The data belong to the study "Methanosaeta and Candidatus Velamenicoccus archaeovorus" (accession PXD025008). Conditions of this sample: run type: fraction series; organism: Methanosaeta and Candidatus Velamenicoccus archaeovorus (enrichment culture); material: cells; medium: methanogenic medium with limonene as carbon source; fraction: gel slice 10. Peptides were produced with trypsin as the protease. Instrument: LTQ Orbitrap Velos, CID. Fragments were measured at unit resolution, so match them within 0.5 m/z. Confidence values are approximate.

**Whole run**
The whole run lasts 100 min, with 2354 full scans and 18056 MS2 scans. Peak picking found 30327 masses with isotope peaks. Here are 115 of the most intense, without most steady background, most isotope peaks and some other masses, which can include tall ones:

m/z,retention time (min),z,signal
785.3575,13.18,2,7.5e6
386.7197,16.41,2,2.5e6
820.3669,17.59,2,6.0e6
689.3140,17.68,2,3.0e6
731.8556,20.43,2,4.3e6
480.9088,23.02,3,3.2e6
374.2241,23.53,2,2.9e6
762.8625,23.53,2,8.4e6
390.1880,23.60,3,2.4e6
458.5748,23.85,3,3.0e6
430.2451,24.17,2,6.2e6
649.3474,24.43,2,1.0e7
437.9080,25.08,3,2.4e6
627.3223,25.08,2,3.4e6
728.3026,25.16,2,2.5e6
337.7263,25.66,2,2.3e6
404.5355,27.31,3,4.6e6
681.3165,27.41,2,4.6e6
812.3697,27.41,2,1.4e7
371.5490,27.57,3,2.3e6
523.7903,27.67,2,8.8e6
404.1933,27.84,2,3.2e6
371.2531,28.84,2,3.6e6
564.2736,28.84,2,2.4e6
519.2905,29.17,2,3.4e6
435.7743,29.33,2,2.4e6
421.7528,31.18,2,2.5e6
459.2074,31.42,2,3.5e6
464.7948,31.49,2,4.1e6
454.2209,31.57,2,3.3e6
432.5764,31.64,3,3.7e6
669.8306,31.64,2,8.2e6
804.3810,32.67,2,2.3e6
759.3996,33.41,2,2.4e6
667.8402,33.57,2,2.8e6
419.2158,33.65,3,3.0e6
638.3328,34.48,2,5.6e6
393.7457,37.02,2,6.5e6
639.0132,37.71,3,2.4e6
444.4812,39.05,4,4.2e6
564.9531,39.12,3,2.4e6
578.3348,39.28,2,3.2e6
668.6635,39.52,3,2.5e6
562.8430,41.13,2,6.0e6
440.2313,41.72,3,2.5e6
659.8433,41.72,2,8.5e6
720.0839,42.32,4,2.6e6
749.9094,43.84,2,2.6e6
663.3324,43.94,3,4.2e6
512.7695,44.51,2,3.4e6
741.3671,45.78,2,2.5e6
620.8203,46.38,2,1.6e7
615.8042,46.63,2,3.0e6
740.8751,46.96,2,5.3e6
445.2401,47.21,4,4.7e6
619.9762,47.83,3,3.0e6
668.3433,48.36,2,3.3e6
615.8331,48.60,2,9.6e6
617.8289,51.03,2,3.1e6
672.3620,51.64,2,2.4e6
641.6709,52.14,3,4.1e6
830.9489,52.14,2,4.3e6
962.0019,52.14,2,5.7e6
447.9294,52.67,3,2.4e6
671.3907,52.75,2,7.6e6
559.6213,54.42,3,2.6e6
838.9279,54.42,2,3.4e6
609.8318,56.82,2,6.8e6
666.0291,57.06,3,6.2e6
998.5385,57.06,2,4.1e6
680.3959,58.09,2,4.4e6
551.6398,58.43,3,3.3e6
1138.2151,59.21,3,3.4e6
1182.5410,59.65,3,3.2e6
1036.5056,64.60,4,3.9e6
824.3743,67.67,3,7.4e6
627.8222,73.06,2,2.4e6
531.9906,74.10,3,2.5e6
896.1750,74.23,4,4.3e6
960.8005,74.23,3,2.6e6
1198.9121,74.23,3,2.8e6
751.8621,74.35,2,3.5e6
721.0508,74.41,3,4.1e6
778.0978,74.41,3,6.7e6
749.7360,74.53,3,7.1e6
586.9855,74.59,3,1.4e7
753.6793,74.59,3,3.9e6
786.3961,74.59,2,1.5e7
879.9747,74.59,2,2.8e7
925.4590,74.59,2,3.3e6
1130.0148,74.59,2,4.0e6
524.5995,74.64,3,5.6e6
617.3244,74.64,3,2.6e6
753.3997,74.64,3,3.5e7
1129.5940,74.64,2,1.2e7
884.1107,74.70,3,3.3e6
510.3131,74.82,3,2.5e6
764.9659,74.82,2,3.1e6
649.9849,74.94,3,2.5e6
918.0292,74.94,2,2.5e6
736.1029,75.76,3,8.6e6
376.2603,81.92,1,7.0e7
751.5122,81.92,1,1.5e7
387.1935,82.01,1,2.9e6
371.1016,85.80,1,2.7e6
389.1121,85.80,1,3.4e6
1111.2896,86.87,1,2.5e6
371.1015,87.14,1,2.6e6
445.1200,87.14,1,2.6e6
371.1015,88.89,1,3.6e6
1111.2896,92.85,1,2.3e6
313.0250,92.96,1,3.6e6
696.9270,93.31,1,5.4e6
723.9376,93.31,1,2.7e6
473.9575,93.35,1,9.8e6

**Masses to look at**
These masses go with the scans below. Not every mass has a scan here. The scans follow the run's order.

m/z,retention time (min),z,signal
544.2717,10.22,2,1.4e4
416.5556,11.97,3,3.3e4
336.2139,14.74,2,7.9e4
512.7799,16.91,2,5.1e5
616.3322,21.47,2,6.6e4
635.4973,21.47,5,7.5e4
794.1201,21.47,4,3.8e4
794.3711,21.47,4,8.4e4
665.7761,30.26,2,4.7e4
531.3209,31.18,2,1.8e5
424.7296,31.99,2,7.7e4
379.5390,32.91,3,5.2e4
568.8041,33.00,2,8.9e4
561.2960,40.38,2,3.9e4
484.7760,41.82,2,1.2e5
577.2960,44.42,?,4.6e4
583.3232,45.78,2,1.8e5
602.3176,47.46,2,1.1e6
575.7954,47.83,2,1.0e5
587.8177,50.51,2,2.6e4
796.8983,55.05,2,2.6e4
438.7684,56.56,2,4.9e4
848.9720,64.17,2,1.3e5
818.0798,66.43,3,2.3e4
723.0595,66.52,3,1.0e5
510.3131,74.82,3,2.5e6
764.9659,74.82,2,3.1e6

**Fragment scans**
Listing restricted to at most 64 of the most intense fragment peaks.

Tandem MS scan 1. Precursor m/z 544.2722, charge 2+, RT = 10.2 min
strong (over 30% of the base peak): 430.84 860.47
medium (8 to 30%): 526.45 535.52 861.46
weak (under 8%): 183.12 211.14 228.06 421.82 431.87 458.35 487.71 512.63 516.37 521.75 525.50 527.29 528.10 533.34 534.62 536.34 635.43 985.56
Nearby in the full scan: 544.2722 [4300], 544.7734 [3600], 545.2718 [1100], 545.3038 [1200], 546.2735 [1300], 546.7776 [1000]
Ion assignments: 635.43 y6, 860.47 y8 +PQ, 430.84 y8++, 228.06 b2 +LN, 516.37 y5-H2O, 421.82 y8-H2O++, 211.14 b2-NH3, 526.45 a5, 535.52 p-H2O++, 861.46 y8 isotope
Suggested sequence: LNPQTDNTGK
Chance of being right: 0.90

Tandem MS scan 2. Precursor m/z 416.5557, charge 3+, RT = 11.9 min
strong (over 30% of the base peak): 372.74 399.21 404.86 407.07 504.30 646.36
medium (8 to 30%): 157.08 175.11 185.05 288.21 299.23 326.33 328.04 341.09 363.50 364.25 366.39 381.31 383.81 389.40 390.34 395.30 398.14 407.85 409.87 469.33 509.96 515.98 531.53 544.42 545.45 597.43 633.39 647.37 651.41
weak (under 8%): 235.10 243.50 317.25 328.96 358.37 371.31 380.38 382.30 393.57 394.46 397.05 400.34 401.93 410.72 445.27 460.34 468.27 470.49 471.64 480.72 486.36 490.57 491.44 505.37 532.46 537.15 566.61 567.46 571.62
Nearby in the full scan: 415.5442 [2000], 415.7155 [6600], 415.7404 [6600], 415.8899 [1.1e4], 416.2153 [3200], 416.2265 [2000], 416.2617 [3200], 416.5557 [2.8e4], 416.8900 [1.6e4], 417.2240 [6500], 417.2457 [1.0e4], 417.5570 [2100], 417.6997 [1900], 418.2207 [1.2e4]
Ion assignments: 175.11 y1 +R, 288.21 y2 +I, 504.30 y4 +SE, 651.41 y5 +M[Oxidation], 326.33 y5++, 341.09 b3 +RLA, 469.33 b4 +Q, 597.43 b5 +Q, 299.23 b5++, 372.74 b6++ +M[Oxidation], 157.08 y1-H2O, 470.49 b4 isotope, 505.37 y4 isotope
Suggested sequence: RLAQQM[Oxidation]SEIR
Chance of being right: 0.99

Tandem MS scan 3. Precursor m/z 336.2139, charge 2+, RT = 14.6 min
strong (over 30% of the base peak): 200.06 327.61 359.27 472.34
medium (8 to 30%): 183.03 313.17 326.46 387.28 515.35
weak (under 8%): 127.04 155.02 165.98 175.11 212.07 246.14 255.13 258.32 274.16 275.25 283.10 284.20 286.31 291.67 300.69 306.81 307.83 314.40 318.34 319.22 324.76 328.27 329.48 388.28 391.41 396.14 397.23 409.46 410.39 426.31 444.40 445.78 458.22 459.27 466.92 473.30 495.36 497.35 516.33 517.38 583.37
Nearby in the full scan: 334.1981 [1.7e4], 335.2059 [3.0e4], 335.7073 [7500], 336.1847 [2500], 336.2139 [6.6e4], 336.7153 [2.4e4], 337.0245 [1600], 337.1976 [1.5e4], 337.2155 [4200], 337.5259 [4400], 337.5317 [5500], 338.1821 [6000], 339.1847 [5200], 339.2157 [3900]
Ion assignments: 175.11 y1 +R, 246.14 y2 +A, 359.27 y3 +L, 472.34 y4 +L, 300.69 y6++ +GA, 200.06 b3 +AGA, 313.17 b4 +L, 426.31 b5 +L, 183.03 b3-NH3, 327.61 p-H2O++, 473.30 y4 isotope
Suggested sequence: AGALLAR
Chance of being right: 0.95

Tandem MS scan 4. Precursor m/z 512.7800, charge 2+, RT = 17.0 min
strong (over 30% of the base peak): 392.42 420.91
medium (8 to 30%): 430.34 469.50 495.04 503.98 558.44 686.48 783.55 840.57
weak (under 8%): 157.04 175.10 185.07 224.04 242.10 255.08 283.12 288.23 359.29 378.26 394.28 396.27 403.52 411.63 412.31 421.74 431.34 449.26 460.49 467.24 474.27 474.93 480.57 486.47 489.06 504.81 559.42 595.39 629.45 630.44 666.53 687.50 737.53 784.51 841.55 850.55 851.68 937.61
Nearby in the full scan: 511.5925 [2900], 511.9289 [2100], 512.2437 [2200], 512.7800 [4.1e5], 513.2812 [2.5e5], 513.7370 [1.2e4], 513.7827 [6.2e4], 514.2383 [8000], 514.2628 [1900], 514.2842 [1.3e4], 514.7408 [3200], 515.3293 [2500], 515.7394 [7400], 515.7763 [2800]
Ion assignments: 175.10 y1 +R, 288.23 y2 +I, 359.29 y3 +A, 430.34 y4 +A, 558.44 y5 +Q, 629.45 y6 +A, 686.48 y7 +G, 783.55 y8 +P, 392.42 y8++, 840.57 y9 +G, 420.91 y9++, 469.50 y10++ +P, 185.07 b2 +SP, 242.10 b3 +G, 396.27 b5 +PG, 467.24 b6 +A, 412.31 y4-H2O, 224.04 b3-H2O, 503.98 p-H2O++, 431.34 y4 isotope, 559.42 y5 isotope, 630.44 y6 isotope, 687.50 y7 isotope, 784.51 y8 isotope, 841.55 y9 isotope
Suggested sequence: SPGPGAQAAIR
Chance of being right: 0.99

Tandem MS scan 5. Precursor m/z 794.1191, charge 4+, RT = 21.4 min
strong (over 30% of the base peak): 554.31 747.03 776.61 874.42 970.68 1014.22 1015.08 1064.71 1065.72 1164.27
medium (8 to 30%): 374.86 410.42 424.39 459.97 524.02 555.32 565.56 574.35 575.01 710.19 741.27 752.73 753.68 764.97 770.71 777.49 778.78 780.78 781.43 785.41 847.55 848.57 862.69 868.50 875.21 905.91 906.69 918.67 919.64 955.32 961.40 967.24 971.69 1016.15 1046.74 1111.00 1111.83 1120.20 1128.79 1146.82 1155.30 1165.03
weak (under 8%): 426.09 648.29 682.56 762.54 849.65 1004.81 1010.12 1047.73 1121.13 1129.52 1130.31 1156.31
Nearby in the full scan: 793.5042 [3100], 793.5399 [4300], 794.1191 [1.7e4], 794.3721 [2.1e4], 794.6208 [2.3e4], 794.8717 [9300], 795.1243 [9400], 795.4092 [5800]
Ion assignments: 905.91 y16++, 970.68 y17++ +E, 1014.22 y18++ +S, 1064.71 y19++ +T, 710.19 y19+++, 1128.79 y20++ +Q, 1164.27 y21++ +A, 776.61 y21+++, 874.42 y24+++ +PPV, 426.09 b4, 554.31 b5 +Q, 374.86 b7++ +PP, 847.55 b8 +V, 424.39 b8++, 918.67 b9 +A, 459.97 b9++, 1046.74 b10 +Q, 524.02 b10++, 574.35 b11++ +T, 682.56 b13++ +SE, 1129.52 b11-H2O, 555.32 b5 isotope, 919.64 b9 isotope, 1047.73 b10 isotope
Suggested sequence: KPEAQPPVAQTSEDSTEEGDKEAEKSEEK
Chance of being right: 0.99

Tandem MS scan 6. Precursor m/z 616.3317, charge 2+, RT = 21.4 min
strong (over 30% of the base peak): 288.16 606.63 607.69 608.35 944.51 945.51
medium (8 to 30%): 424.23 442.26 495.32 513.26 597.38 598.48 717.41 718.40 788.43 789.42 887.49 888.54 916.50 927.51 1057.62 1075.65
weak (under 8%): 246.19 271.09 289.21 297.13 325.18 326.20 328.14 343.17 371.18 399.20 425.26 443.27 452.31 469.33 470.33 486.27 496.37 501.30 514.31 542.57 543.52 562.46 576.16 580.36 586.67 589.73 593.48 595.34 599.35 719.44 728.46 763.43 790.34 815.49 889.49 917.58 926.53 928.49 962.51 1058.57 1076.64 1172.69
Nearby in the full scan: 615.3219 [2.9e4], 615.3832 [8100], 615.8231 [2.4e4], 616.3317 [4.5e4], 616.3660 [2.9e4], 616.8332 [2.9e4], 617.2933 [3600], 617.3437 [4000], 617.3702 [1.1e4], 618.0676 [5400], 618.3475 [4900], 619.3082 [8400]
Compared with scan 2, this peptide measures about 16.00 Da lighter. Recurring here: scan 2's b4, b5 and y2.
Ion assignments: 288.16 y2 +IR, 763.43 y6, 962.51 y8 +AQ, 1075.65 y9 +L, 469.33 b4, 597.38 b5 +Q, 728.46 b6 +M, 815.49 b7 +S, 944.51 b8 +E, 1057.62 b9 +I, 486.27 y4-H2O, 452.31 b4-NH3, 580.36 b5-NH3, 926.53 b8-H2O, 927.51 b8-NH3, 916.50 a8, 607.69 p-H2O++, 928.49 b8-NH3 isotope, 945.51 b8 isotope, 1076.64 y9 isotope
Suggested sequence: RLAQQMSEIR
Chance of being right: 0.99

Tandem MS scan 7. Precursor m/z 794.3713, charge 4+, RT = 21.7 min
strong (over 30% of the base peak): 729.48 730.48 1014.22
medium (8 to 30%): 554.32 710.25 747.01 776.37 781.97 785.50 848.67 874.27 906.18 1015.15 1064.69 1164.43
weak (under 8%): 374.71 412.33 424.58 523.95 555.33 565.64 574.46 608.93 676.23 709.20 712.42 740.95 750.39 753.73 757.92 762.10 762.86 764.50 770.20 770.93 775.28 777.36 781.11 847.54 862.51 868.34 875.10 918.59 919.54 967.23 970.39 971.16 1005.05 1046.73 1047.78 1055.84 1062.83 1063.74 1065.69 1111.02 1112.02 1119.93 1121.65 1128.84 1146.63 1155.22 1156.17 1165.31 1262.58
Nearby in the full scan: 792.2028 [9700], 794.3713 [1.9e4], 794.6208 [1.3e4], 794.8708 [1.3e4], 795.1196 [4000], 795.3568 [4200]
Ion assignments: 848.67 y15++, 906.18 y16++ +D, 970.39 y17++ +E, 1014.22 y18++ +S, 1064.69 y19++ +T, 710.25 y19+++, 1164.43 y21++ +AQ, 776.37 y21+++, 874.27 y24+++ +PPV, 554.32 b5, 847.54 b8 +PPV, 918.59 b9 +A, 1046.73 b10 +Q, 785.50 b22+++, 747.01 y20-H2O+++ or y20-NH3+++, 555.33 b5 isotope, 1047.78 b10 isotope
Suggested sequence: KPEAQPPVAQTSEDSTEEGDKEAEKSEEK via the M+1 peak
Chance of being right: 0.90

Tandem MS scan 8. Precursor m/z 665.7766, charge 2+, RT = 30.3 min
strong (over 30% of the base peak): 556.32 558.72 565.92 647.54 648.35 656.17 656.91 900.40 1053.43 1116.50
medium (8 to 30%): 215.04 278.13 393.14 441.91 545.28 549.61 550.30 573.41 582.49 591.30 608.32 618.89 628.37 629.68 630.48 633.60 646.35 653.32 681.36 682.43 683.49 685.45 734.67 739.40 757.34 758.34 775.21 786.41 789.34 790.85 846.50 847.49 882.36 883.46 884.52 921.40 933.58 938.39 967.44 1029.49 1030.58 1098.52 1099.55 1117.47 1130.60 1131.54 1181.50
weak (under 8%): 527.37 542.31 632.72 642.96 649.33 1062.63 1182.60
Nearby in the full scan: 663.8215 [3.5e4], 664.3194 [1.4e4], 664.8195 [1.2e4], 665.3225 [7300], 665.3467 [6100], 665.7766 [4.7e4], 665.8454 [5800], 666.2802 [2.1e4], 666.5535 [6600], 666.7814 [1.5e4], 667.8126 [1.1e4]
Ion assignments: 278.13 y2 +KM, 393.14 y3 +D, 556.32 y4 +Y, 685.45 y5 +E, 786.41 y6 +T, 900.40 y7 +N, 1029.49 y8 +E, 1116.50 y9 +S, 558.72 y9++, 608.32 y10++ +V, 215.04 b2 +DV, 545.28 b5 +SEN, 646.35 b6 +T, 775.21 b7 +E, 938.39 b8 +Y, 1053.43 b9 +D, 1181.50 b10 +K, 882.36 y7-H2O, 1098.52 y9-H2O, 527.37 b5-H2O, 628.37 b6-H2O, 757.34 b7-H2O, 921.40 b8-NH3, 656.91 p-H2O++, 883.46 y7-H2O isotope, 1030.58 y8 isotope, 1099.55 y9-H2O isotope, 1117.47 y9 isotope, 1182.60 b10 isotope
Suggested sequence: DVSENTEYDKM
Chance of being right: 0.99

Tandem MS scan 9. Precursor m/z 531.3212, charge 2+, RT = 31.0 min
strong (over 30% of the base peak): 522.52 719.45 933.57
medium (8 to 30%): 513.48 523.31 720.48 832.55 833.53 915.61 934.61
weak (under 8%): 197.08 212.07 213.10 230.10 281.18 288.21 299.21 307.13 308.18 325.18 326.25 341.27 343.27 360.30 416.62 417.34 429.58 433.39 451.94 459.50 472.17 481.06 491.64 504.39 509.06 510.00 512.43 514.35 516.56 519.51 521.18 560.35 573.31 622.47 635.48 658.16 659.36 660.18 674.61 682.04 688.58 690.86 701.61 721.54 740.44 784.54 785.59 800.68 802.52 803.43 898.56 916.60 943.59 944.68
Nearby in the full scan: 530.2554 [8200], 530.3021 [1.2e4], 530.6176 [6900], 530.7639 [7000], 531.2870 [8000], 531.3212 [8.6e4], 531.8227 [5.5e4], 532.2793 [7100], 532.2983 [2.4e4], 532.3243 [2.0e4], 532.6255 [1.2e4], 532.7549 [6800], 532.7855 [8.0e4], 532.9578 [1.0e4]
Ion assignments: 719.45 y6, 360.30 y6++, 832.55 y7 +L, 933.57 y8 +T, 230.10 b2 +KT, 343.27 b3 +L, 802.52 b7, 915.61 b8 +I, 522.52 p-H2O++, 720.48 y6 isotope, 803.43 b7 isotope, 833.53 y7 isotope, 934.61 y8 isotope
Suggested sequence: KTLPTFNIK
Chance of being right: 0.99

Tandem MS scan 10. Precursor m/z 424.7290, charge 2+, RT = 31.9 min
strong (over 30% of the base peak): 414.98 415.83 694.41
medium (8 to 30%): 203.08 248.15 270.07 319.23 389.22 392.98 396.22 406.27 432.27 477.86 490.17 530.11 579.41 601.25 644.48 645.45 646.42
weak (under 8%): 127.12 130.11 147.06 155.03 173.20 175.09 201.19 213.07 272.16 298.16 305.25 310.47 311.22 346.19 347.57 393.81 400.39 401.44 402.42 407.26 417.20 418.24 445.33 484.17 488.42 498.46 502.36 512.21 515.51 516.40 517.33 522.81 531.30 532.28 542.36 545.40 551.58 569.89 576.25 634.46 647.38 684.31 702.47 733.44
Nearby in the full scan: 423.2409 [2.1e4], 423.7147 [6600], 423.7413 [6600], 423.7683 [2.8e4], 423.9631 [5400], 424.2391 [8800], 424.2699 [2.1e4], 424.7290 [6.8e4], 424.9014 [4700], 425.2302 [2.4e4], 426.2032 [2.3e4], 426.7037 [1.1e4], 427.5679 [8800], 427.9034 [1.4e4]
Ion assignments: 147.06 y1 +K, 248.15 y2 +T, 319.23 y3 +A, 432.27 y4 +L, 579.41 y5 +F, 694.41 y6 +D, 396.22 y7++ +P, 155.03 b2 +GP, 270.07 b3 +D, 417.20 b4 +F, 530.11 b5 +L, 601.25 b6 +A, 702.47 b7 +T, 130.11 y1-NH3, 512.21 b5-H2O, 684.31 b7-H2O, 127.12 a2
Suggested sequence: GPDFLATK
Chance of being right: 0.99

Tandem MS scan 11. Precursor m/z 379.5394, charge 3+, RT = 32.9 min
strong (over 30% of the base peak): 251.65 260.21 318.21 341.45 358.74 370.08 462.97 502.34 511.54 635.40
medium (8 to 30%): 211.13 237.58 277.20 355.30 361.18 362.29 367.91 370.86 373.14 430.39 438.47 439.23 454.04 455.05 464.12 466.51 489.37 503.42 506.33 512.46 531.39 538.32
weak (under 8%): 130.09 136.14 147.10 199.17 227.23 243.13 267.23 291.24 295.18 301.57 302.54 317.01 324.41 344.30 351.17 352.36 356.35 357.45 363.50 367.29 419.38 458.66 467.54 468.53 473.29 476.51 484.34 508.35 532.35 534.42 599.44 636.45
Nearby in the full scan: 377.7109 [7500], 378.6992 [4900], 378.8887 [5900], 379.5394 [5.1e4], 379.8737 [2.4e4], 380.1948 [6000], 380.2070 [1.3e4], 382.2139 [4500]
Ion assignments: 147.10 y1 +K, 538.32 y4 +YDL, 635.40 y5 +P, 318.21 y5++, 502.34 b4, 251.65 b4++, 599.44 b5 +P, 355.30 b3-H2O, 484.34 b4-H2O, 260.21 y2 or b2, 430.39 b7-H2O++ or y7-H2O++, 136.14 imm(Y), 503.42 b4 isotope, 636.45 y5 isotope
Suggested sequence: KMLEPYDLK
Chance of being right: 0.99

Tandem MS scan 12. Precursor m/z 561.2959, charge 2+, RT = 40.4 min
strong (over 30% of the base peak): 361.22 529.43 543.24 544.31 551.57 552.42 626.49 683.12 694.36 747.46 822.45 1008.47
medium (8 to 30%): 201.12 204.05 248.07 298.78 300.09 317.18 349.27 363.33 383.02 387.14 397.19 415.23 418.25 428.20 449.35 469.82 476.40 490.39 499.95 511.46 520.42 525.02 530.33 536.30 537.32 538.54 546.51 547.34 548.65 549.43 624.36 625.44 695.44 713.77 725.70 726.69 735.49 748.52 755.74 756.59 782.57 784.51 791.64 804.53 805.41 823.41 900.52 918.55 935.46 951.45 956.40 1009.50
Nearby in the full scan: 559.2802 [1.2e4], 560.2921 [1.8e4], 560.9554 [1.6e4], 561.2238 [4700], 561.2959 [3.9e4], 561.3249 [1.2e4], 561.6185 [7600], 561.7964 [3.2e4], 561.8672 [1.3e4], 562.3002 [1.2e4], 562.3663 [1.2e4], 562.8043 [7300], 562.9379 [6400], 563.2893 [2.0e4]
Ion assignments: 204.05 y2 +GK, 317.18 y3 +I, 418.25 y4 +T, 547.34 y5 +E, 694.36 y6 +F, 822.45 y7 +Q, 951.45 y8 +E, 476.40 y8++, 1008.47 y9 +G, 300.09 b3 +IGE, 428.20 b4 +Q, 918.55 b8, 900.52 b8-H2O, 805.41 b7 or y7-NH3, 552.42 p-H2O++, 695.44 y6 isotope, 823.41 y7 isotope, 1009.50 y9 isotope
Suggested sequence: IGEQFETIGK
Chance of being right: 0.99

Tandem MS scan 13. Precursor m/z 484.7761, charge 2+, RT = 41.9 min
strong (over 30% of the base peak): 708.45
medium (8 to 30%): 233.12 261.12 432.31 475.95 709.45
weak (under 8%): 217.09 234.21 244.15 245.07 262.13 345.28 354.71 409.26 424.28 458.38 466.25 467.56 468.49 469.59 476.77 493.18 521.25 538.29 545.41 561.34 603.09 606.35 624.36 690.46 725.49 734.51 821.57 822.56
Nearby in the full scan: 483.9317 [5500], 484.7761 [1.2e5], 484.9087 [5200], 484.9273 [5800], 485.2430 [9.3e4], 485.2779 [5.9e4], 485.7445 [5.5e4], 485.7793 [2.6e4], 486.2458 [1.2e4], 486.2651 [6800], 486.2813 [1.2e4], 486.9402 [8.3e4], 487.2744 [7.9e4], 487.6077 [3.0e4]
Ion assignments: 345.28 y3 +TPK, 458.38 y4 +L, 545.41 y5 +S, 708.45 y6 +Y, 354.71 y6++, 261.12 b2 +FI, 424.28 b3 +Y, 624.36 b5 +SL, 725.49 b6 +T, 822.56 b7 +P, 233.12 a2, 475.95 p-H2O++, 709.45 y6 isotope
Suggested sequence: FIYSLTPK
Chance of being right: 0.99

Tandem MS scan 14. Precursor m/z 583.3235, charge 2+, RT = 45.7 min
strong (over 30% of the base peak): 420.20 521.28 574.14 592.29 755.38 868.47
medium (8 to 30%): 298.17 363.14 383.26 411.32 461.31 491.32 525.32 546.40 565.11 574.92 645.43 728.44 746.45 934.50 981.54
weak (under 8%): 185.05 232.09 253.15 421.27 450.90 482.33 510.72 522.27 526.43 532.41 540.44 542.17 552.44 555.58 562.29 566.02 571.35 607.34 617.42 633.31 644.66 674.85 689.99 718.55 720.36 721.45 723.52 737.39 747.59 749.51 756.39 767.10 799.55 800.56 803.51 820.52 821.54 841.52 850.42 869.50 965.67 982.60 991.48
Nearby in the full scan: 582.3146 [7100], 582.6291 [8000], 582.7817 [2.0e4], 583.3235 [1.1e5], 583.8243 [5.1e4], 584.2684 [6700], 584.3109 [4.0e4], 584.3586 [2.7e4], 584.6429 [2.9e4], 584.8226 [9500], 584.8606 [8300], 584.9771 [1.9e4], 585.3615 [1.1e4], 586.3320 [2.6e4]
Ion assignments: 232.09 y2 +GR, 363.14 y3 +M, 420.20 y4 +G, 521.28 y5 +T, 592.29 y6 +A, 755.38 y7 +Y, 868.47 y8 +I, 981.54 y9 +I, 491.32 y9++, 185.05 b2 +IA, 298.17 b3 +I, 411.32 b4 +I, 645.43 b6 +YA, 746.45 b7 +T, 803.51 b8 +G, 934.50 b9 +M, 991.48 b10 +G, 737.39 y7-H2O, 850.42 y8-H2O, 728.44 b7-H2O, 383.26 a4, 546.40 a5, 617.42 a6, 574.14 p-H2O++, 421.27 y4 isotope, 522.27 y5 isotope, 747.59 b7 isotope, 756.39 y7 isotope, 869.50 y8 isotope, 982.60 y9 isotope
Suggested sequence: IAIIYATGMGR
Chance of being right: 0.99

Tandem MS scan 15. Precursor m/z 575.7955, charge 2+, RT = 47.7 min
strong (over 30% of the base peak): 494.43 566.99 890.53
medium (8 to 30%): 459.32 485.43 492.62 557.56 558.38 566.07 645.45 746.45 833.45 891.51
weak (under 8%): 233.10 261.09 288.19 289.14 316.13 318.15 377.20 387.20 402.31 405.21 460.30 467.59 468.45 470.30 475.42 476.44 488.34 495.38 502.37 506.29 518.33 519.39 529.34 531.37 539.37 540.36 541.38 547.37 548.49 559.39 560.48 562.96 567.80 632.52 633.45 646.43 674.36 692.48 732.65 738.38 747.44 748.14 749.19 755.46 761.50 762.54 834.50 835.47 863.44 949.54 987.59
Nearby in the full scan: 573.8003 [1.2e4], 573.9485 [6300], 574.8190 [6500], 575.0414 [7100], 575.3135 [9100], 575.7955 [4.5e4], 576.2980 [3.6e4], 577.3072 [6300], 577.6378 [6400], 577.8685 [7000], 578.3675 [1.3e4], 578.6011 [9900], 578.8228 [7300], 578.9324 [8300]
Ion assignments: none made
Suggested sequence: no confident match

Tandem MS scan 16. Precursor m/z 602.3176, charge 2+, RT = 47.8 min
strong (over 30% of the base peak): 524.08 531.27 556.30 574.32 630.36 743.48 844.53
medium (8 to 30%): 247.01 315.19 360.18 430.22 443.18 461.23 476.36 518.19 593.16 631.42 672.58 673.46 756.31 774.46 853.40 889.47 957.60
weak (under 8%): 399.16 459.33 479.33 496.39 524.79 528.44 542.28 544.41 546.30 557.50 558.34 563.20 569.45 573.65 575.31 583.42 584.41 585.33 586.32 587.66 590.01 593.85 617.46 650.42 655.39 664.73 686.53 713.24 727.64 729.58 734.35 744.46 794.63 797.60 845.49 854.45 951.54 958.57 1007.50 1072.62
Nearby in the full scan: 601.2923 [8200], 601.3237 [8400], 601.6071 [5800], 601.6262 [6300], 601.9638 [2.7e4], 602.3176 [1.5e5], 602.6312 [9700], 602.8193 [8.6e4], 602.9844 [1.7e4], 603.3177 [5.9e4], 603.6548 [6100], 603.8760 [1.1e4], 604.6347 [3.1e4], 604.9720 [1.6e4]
Ion assignments: 315.19 y3 +PAK, 430.22 y4 +D, 531.27 y5 +T, 630.36 y6 +V, 743.48 y7 +I, 844.53 y8 +T, 957.60 y9 +I, 479.33 y9++, 1072.62 y10 +D, 247.01 b2 +MD, 360.18 b3 +I, 461.23 b4 +T, 574.32 b5 +I, 673.46 b6 +V, 774.46 b7 +T, 889.47 b8 +D, 443.18 b4-H2O, 556.30 b5-H2O, 655.39 b6-H2O, 546.30 a5, 593.16 p-H2O++, 557.50 b5-H2O isotope, 575.31 b5 isotope, 631.42 y6 isotope, 744.46 y7 isotope, 845.49 y8 isotope
Suggested sequence: MDITIVTDPAK
Chance of being right: 0.99

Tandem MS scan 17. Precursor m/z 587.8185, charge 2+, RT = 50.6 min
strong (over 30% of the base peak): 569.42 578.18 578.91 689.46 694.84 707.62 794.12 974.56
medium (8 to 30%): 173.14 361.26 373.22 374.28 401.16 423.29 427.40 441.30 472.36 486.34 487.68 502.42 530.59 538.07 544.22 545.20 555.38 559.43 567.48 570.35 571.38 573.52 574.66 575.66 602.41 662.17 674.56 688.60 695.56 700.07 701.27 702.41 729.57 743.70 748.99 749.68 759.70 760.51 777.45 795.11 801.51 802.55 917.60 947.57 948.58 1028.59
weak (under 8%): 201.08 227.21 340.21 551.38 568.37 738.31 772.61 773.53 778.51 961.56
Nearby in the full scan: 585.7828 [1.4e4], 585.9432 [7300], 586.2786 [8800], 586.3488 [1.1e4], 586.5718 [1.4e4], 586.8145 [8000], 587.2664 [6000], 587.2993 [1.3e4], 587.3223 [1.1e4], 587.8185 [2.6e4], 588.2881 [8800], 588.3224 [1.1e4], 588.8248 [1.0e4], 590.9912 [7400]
Ion assignments: 374.28 y3 +VQK, 602.41 y5 +DI, 689.46 y6 +S, 802.55 y7 +L, 917.60 y8 +D, 974.56 y9 +G, 201.08 b2 +SL, 373.22 b4 +GD, 486.34 b5 +L, 801.51 b8 +SDI, 1028.59 b10 +VQ, 555.38 b6-H2O, 173.14 a2, 773.53 a8, 578.91 p-H2O++
Suggested sequence: SLGDLSDIVQK
Chance of being right: 0.99

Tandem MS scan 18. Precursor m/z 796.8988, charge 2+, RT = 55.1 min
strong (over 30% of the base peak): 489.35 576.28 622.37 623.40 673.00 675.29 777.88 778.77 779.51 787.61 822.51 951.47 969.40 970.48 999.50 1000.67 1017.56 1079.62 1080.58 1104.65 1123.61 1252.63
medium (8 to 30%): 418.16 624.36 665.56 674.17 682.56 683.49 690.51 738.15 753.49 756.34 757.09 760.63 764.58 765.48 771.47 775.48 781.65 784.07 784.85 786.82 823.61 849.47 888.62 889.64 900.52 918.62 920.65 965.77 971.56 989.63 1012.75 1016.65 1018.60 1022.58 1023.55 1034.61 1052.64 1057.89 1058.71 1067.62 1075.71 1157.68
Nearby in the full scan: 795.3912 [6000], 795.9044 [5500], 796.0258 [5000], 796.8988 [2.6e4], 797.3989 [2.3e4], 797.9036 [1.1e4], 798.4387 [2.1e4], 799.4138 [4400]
Ion assignments: 418.16 y3 +QDR, 489.35 y4 +A, 576.28 y5 +S, 675.29 y6 +V, 822.51 y7 +F, 951.47 y8 +E, 1052.64 y9 +T, 1123.61 y10 +A, 1252.63 y11 +E, 771.47 b7, 918.62 b8 +F, 1017.56 b9 +V, 1104.65 b10 +S, 753.49 b7-H2O, 900.52 b8-H2O, 1157.68 b11-H2O, 989.63 a9, 823.61 y7 isotope, 1018.60 b9 isotope
Suggested sequence: NLIEATEFVSAQDR
Chance of being right: 0.99

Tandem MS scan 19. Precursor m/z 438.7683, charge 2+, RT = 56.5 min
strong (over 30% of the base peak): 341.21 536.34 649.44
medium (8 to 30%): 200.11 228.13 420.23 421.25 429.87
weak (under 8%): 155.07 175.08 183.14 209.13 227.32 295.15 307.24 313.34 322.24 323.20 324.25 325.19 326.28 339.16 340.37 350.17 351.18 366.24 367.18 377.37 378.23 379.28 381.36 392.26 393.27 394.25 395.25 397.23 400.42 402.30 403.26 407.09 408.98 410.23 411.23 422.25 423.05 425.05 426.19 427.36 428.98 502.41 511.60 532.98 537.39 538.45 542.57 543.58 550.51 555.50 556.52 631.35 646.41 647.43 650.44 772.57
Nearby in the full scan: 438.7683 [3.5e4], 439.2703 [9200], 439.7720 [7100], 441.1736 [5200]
Ion assignments: 175.08 y1 +R, 322.24 y2 +F, 536.34 y4 +TL, 649.44 y5 +I, 325.19 y5++, 228.13 b2 +NL, 341.21 b3 +I, 200.11 a2, 313.34 a3, 429.87 p-H2O++, 650.44 y5 isotope
Suggested sequence: NLITLFR
Chance of being right: 0.80
Next best: something else 0.20

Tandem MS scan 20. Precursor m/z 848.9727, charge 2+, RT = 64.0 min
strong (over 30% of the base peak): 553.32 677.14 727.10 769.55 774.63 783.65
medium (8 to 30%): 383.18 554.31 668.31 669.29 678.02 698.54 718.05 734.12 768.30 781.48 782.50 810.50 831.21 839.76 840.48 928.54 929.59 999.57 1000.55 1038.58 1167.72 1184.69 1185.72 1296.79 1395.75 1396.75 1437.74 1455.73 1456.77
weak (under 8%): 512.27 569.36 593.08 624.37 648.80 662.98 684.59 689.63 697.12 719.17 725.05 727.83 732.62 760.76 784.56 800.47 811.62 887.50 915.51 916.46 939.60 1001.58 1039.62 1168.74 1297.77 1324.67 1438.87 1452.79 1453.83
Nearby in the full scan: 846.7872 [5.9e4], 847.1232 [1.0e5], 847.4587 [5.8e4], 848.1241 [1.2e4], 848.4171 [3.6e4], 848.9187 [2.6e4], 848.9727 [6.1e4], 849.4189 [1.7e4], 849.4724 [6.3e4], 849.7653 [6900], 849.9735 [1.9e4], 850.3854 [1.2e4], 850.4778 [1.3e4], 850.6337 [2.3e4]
Ion assignments: 887.50 y8, 1455.73 y14, 624.37 b6, 810.50 b8 +SV, 939.60 b9 +E, 1038.58 b10 +V, 1167.72 b11 +E, 1296.79 b12 +E, 1395.75 b13 +V, 698.54 b13++, 1452.79 b14 +G, 727.10 b14++, 783.65 b15++ +L, 383.18 y4-H2O, 512.27 y5-H2O, 1184.69 y11-H2O, 1437.74 y14-H2O, 774.63 b15-H2O++, 811.62 b8 isotope, 1039.62 b10 isotope, 1168.74 b11 isotope, 1185.72 y11-H2O isotope, 1297.77 b12 isotope, 1396.75 b13 isotope, 1438.87 y14-H2O isotope, 1453.83 b14 isotope, 1456.77 y14 isotope
Suggested sequence: KLPGVESVEVEEVGLI
Chance of being right: 0.99

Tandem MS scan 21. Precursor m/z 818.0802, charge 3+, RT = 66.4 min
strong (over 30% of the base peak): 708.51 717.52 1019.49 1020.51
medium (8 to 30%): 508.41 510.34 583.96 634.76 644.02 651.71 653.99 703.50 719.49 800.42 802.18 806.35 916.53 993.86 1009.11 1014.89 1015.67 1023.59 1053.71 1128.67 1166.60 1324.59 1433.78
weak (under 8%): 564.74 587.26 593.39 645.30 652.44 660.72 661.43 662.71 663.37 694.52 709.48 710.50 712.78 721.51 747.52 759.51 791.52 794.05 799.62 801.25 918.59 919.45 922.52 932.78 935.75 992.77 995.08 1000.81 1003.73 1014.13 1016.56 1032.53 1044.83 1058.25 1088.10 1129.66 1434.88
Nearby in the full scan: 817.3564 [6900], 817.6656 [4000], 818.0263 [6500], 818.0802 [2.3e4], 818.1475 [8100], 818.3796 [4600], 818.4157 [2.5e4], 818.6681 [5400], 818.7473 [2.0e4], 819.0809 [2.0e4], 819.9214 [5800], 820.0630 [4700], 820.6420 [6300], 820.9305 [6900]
Ion assignments: 645.30 y6, 759.51 y7 +N, 922.52 y8 +Y, 1019.49 y9 +P, 510.34 y9++, 1166.60 y10 +F, 583.96 y10++, 1324.59 y12 +GT, 719.49 y13++ +I, 1014.89 y18++, 916.53 b8, 508.41 b9++ +V, 1128.67 b10 +I, 593.39 b11++ +G, 644.02 b12++ +T, 1433.78 b13 +F, 717.52 b13++, 1053.71 b19++, 653.99 y12-H2O++, 708.51 b13-H2O++, 634.76 y11++ or b12-H2O++, 1020.51 y9 isotope, 1129.66 b10 isotope, 1434.88 b13 isotope
Suggested sequence: IRPGDYVDVIGTFPYNAQVDGR
Chance of being right: 0.99

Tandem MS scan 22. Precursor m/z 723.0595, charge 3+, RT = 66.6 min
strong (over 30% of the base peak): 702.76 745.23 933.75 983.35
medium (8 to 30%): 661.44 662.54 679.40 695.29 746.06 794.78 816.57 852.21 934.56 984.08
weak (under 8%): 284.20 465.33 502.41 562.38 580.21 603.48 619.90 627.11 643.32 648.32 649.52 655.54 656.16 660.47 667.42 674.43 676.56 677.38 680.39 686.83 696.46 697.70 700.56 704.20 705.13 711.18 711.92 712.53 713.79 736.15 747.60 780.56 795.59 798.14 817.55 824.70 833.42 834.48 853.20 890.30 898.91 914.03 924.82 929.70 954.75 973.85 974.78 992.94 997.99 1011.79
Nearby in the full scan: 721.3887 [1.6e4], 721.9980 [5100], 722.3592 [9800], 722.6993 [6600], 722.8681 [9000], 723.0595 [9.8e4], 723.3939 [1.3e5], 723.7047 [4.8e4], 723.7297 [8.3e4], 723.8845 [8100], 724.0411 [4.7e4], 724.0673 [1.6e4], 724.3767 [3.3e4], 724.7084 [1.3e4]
Ion assignments: 502.41 y4, 674.43 y6 +TA, 816.57 y8 +AA, 929.70 y9 +I, 794.78 y15++, 852.21 y16++ +D, 933.75 y17++ +Y, 983.35 y18++ +V, 580.21 b5, 679.40 b6 +V, 284.20 b3-H2O, 661.44 b6-H2O, 702.76 b13-H2O++, 745.23 y14++ or y7, 680.39 b6 isotope, 817.55 y8 isotope
Suggested sequence: TTVYDVPPHDLIAATALELK
Chance of being right: 0.99

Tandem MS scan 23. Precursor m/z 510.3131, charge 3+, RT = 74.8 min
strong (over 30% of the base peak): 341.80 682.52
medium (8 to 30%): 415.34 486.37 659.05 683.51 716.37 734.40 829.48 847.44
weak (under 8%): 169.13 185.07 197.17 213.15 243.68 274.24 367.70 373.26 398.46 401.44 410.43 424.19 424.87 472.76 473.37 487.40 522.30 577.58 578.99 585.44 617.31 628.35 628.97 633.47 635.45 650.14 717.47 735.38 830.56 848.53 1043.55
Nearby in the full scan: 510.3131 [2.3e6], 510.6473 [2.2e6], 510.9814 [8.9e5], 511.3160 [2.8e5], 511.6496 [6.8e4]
Ion assignments: 274.24 y2 +VR, 373.26 y3 +V, 486.37 y4 +L, 585.44 y5 +V, 682.52 y6 +P, 341.80 y6++, 398.46 y7++ +I, 659.05 y11++, 213.15 b2 +VL, 734.40 b6, 847.44 b7 +I, 424.19 b7++, 472.76 b8++ +P, 578.99 b10++ +VL, 628.35 b11++ +V, 650.14 y11-H2O++, 716.37 b6-H2O, 829.48 b7-H2O, 415.34 b7-H2O++, 487.40 y4 isotope, 683.51 y6 isotope, 717.47 b6-H2O isotope, 735.38 b6 isotope, 830.56 b7-H2O isotope, 848.53 b7 isotope
Suggested sequence: VLYWATIPVLVVR
Chance of being right: 0.99

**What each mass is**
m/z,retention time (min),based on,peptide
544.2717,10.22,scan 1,LNPQTDNTGK
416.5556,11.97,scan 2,RLAQQM[Oxidation]SEIR
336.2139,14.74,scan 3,AGALLAR
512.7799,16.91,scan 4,SPGPGAQAAIR
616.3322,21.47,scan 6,RLAQQMSEIR
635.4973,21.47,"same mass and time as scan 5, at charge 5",KPEAQPPVAQTSEDSTEEGDKEAEKSEEK
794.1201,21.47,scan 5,KPEAQPPVAQTSEDSTEEGDKEAEKSEEK
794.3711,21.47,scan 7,KPEAQPPVAQTSEDSTEEGDKEAEKSEEK via the M+1 peak
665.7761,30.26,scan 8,DVSENTEYDKM
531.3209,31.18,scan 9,KTLPTFNIK
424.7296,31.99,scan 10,GPDFLATK
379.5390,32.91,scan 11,KMLEPYDLK
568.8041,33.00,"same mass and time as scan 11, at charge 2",KMLEPYDLK
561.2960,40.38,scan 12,IGEQFETIGK
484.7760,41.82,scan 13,FIYSLTPK
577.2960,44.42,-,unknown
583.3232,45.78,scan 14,IAIIYATGMGR
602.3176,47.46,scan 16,MDITIVTDPAK
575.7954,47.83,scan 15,unknown
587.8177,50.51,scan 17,SLGDLSDIVQK
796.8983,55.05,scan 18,NLIEATEFVSAQDR
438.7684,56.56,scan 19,NLITLFR (uncertain)
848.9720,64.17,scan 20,KLPGVESVEVEEVGLI
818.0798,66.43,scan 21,IRPGDYVDVIGTFPYNAQVDGR
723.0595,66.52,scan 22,TTVYDVPPHDLIAATALELK
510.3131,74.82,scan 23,VLYWATIPVLVVR
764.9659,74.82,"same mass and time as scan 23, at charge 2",VLYWATIPVLVVR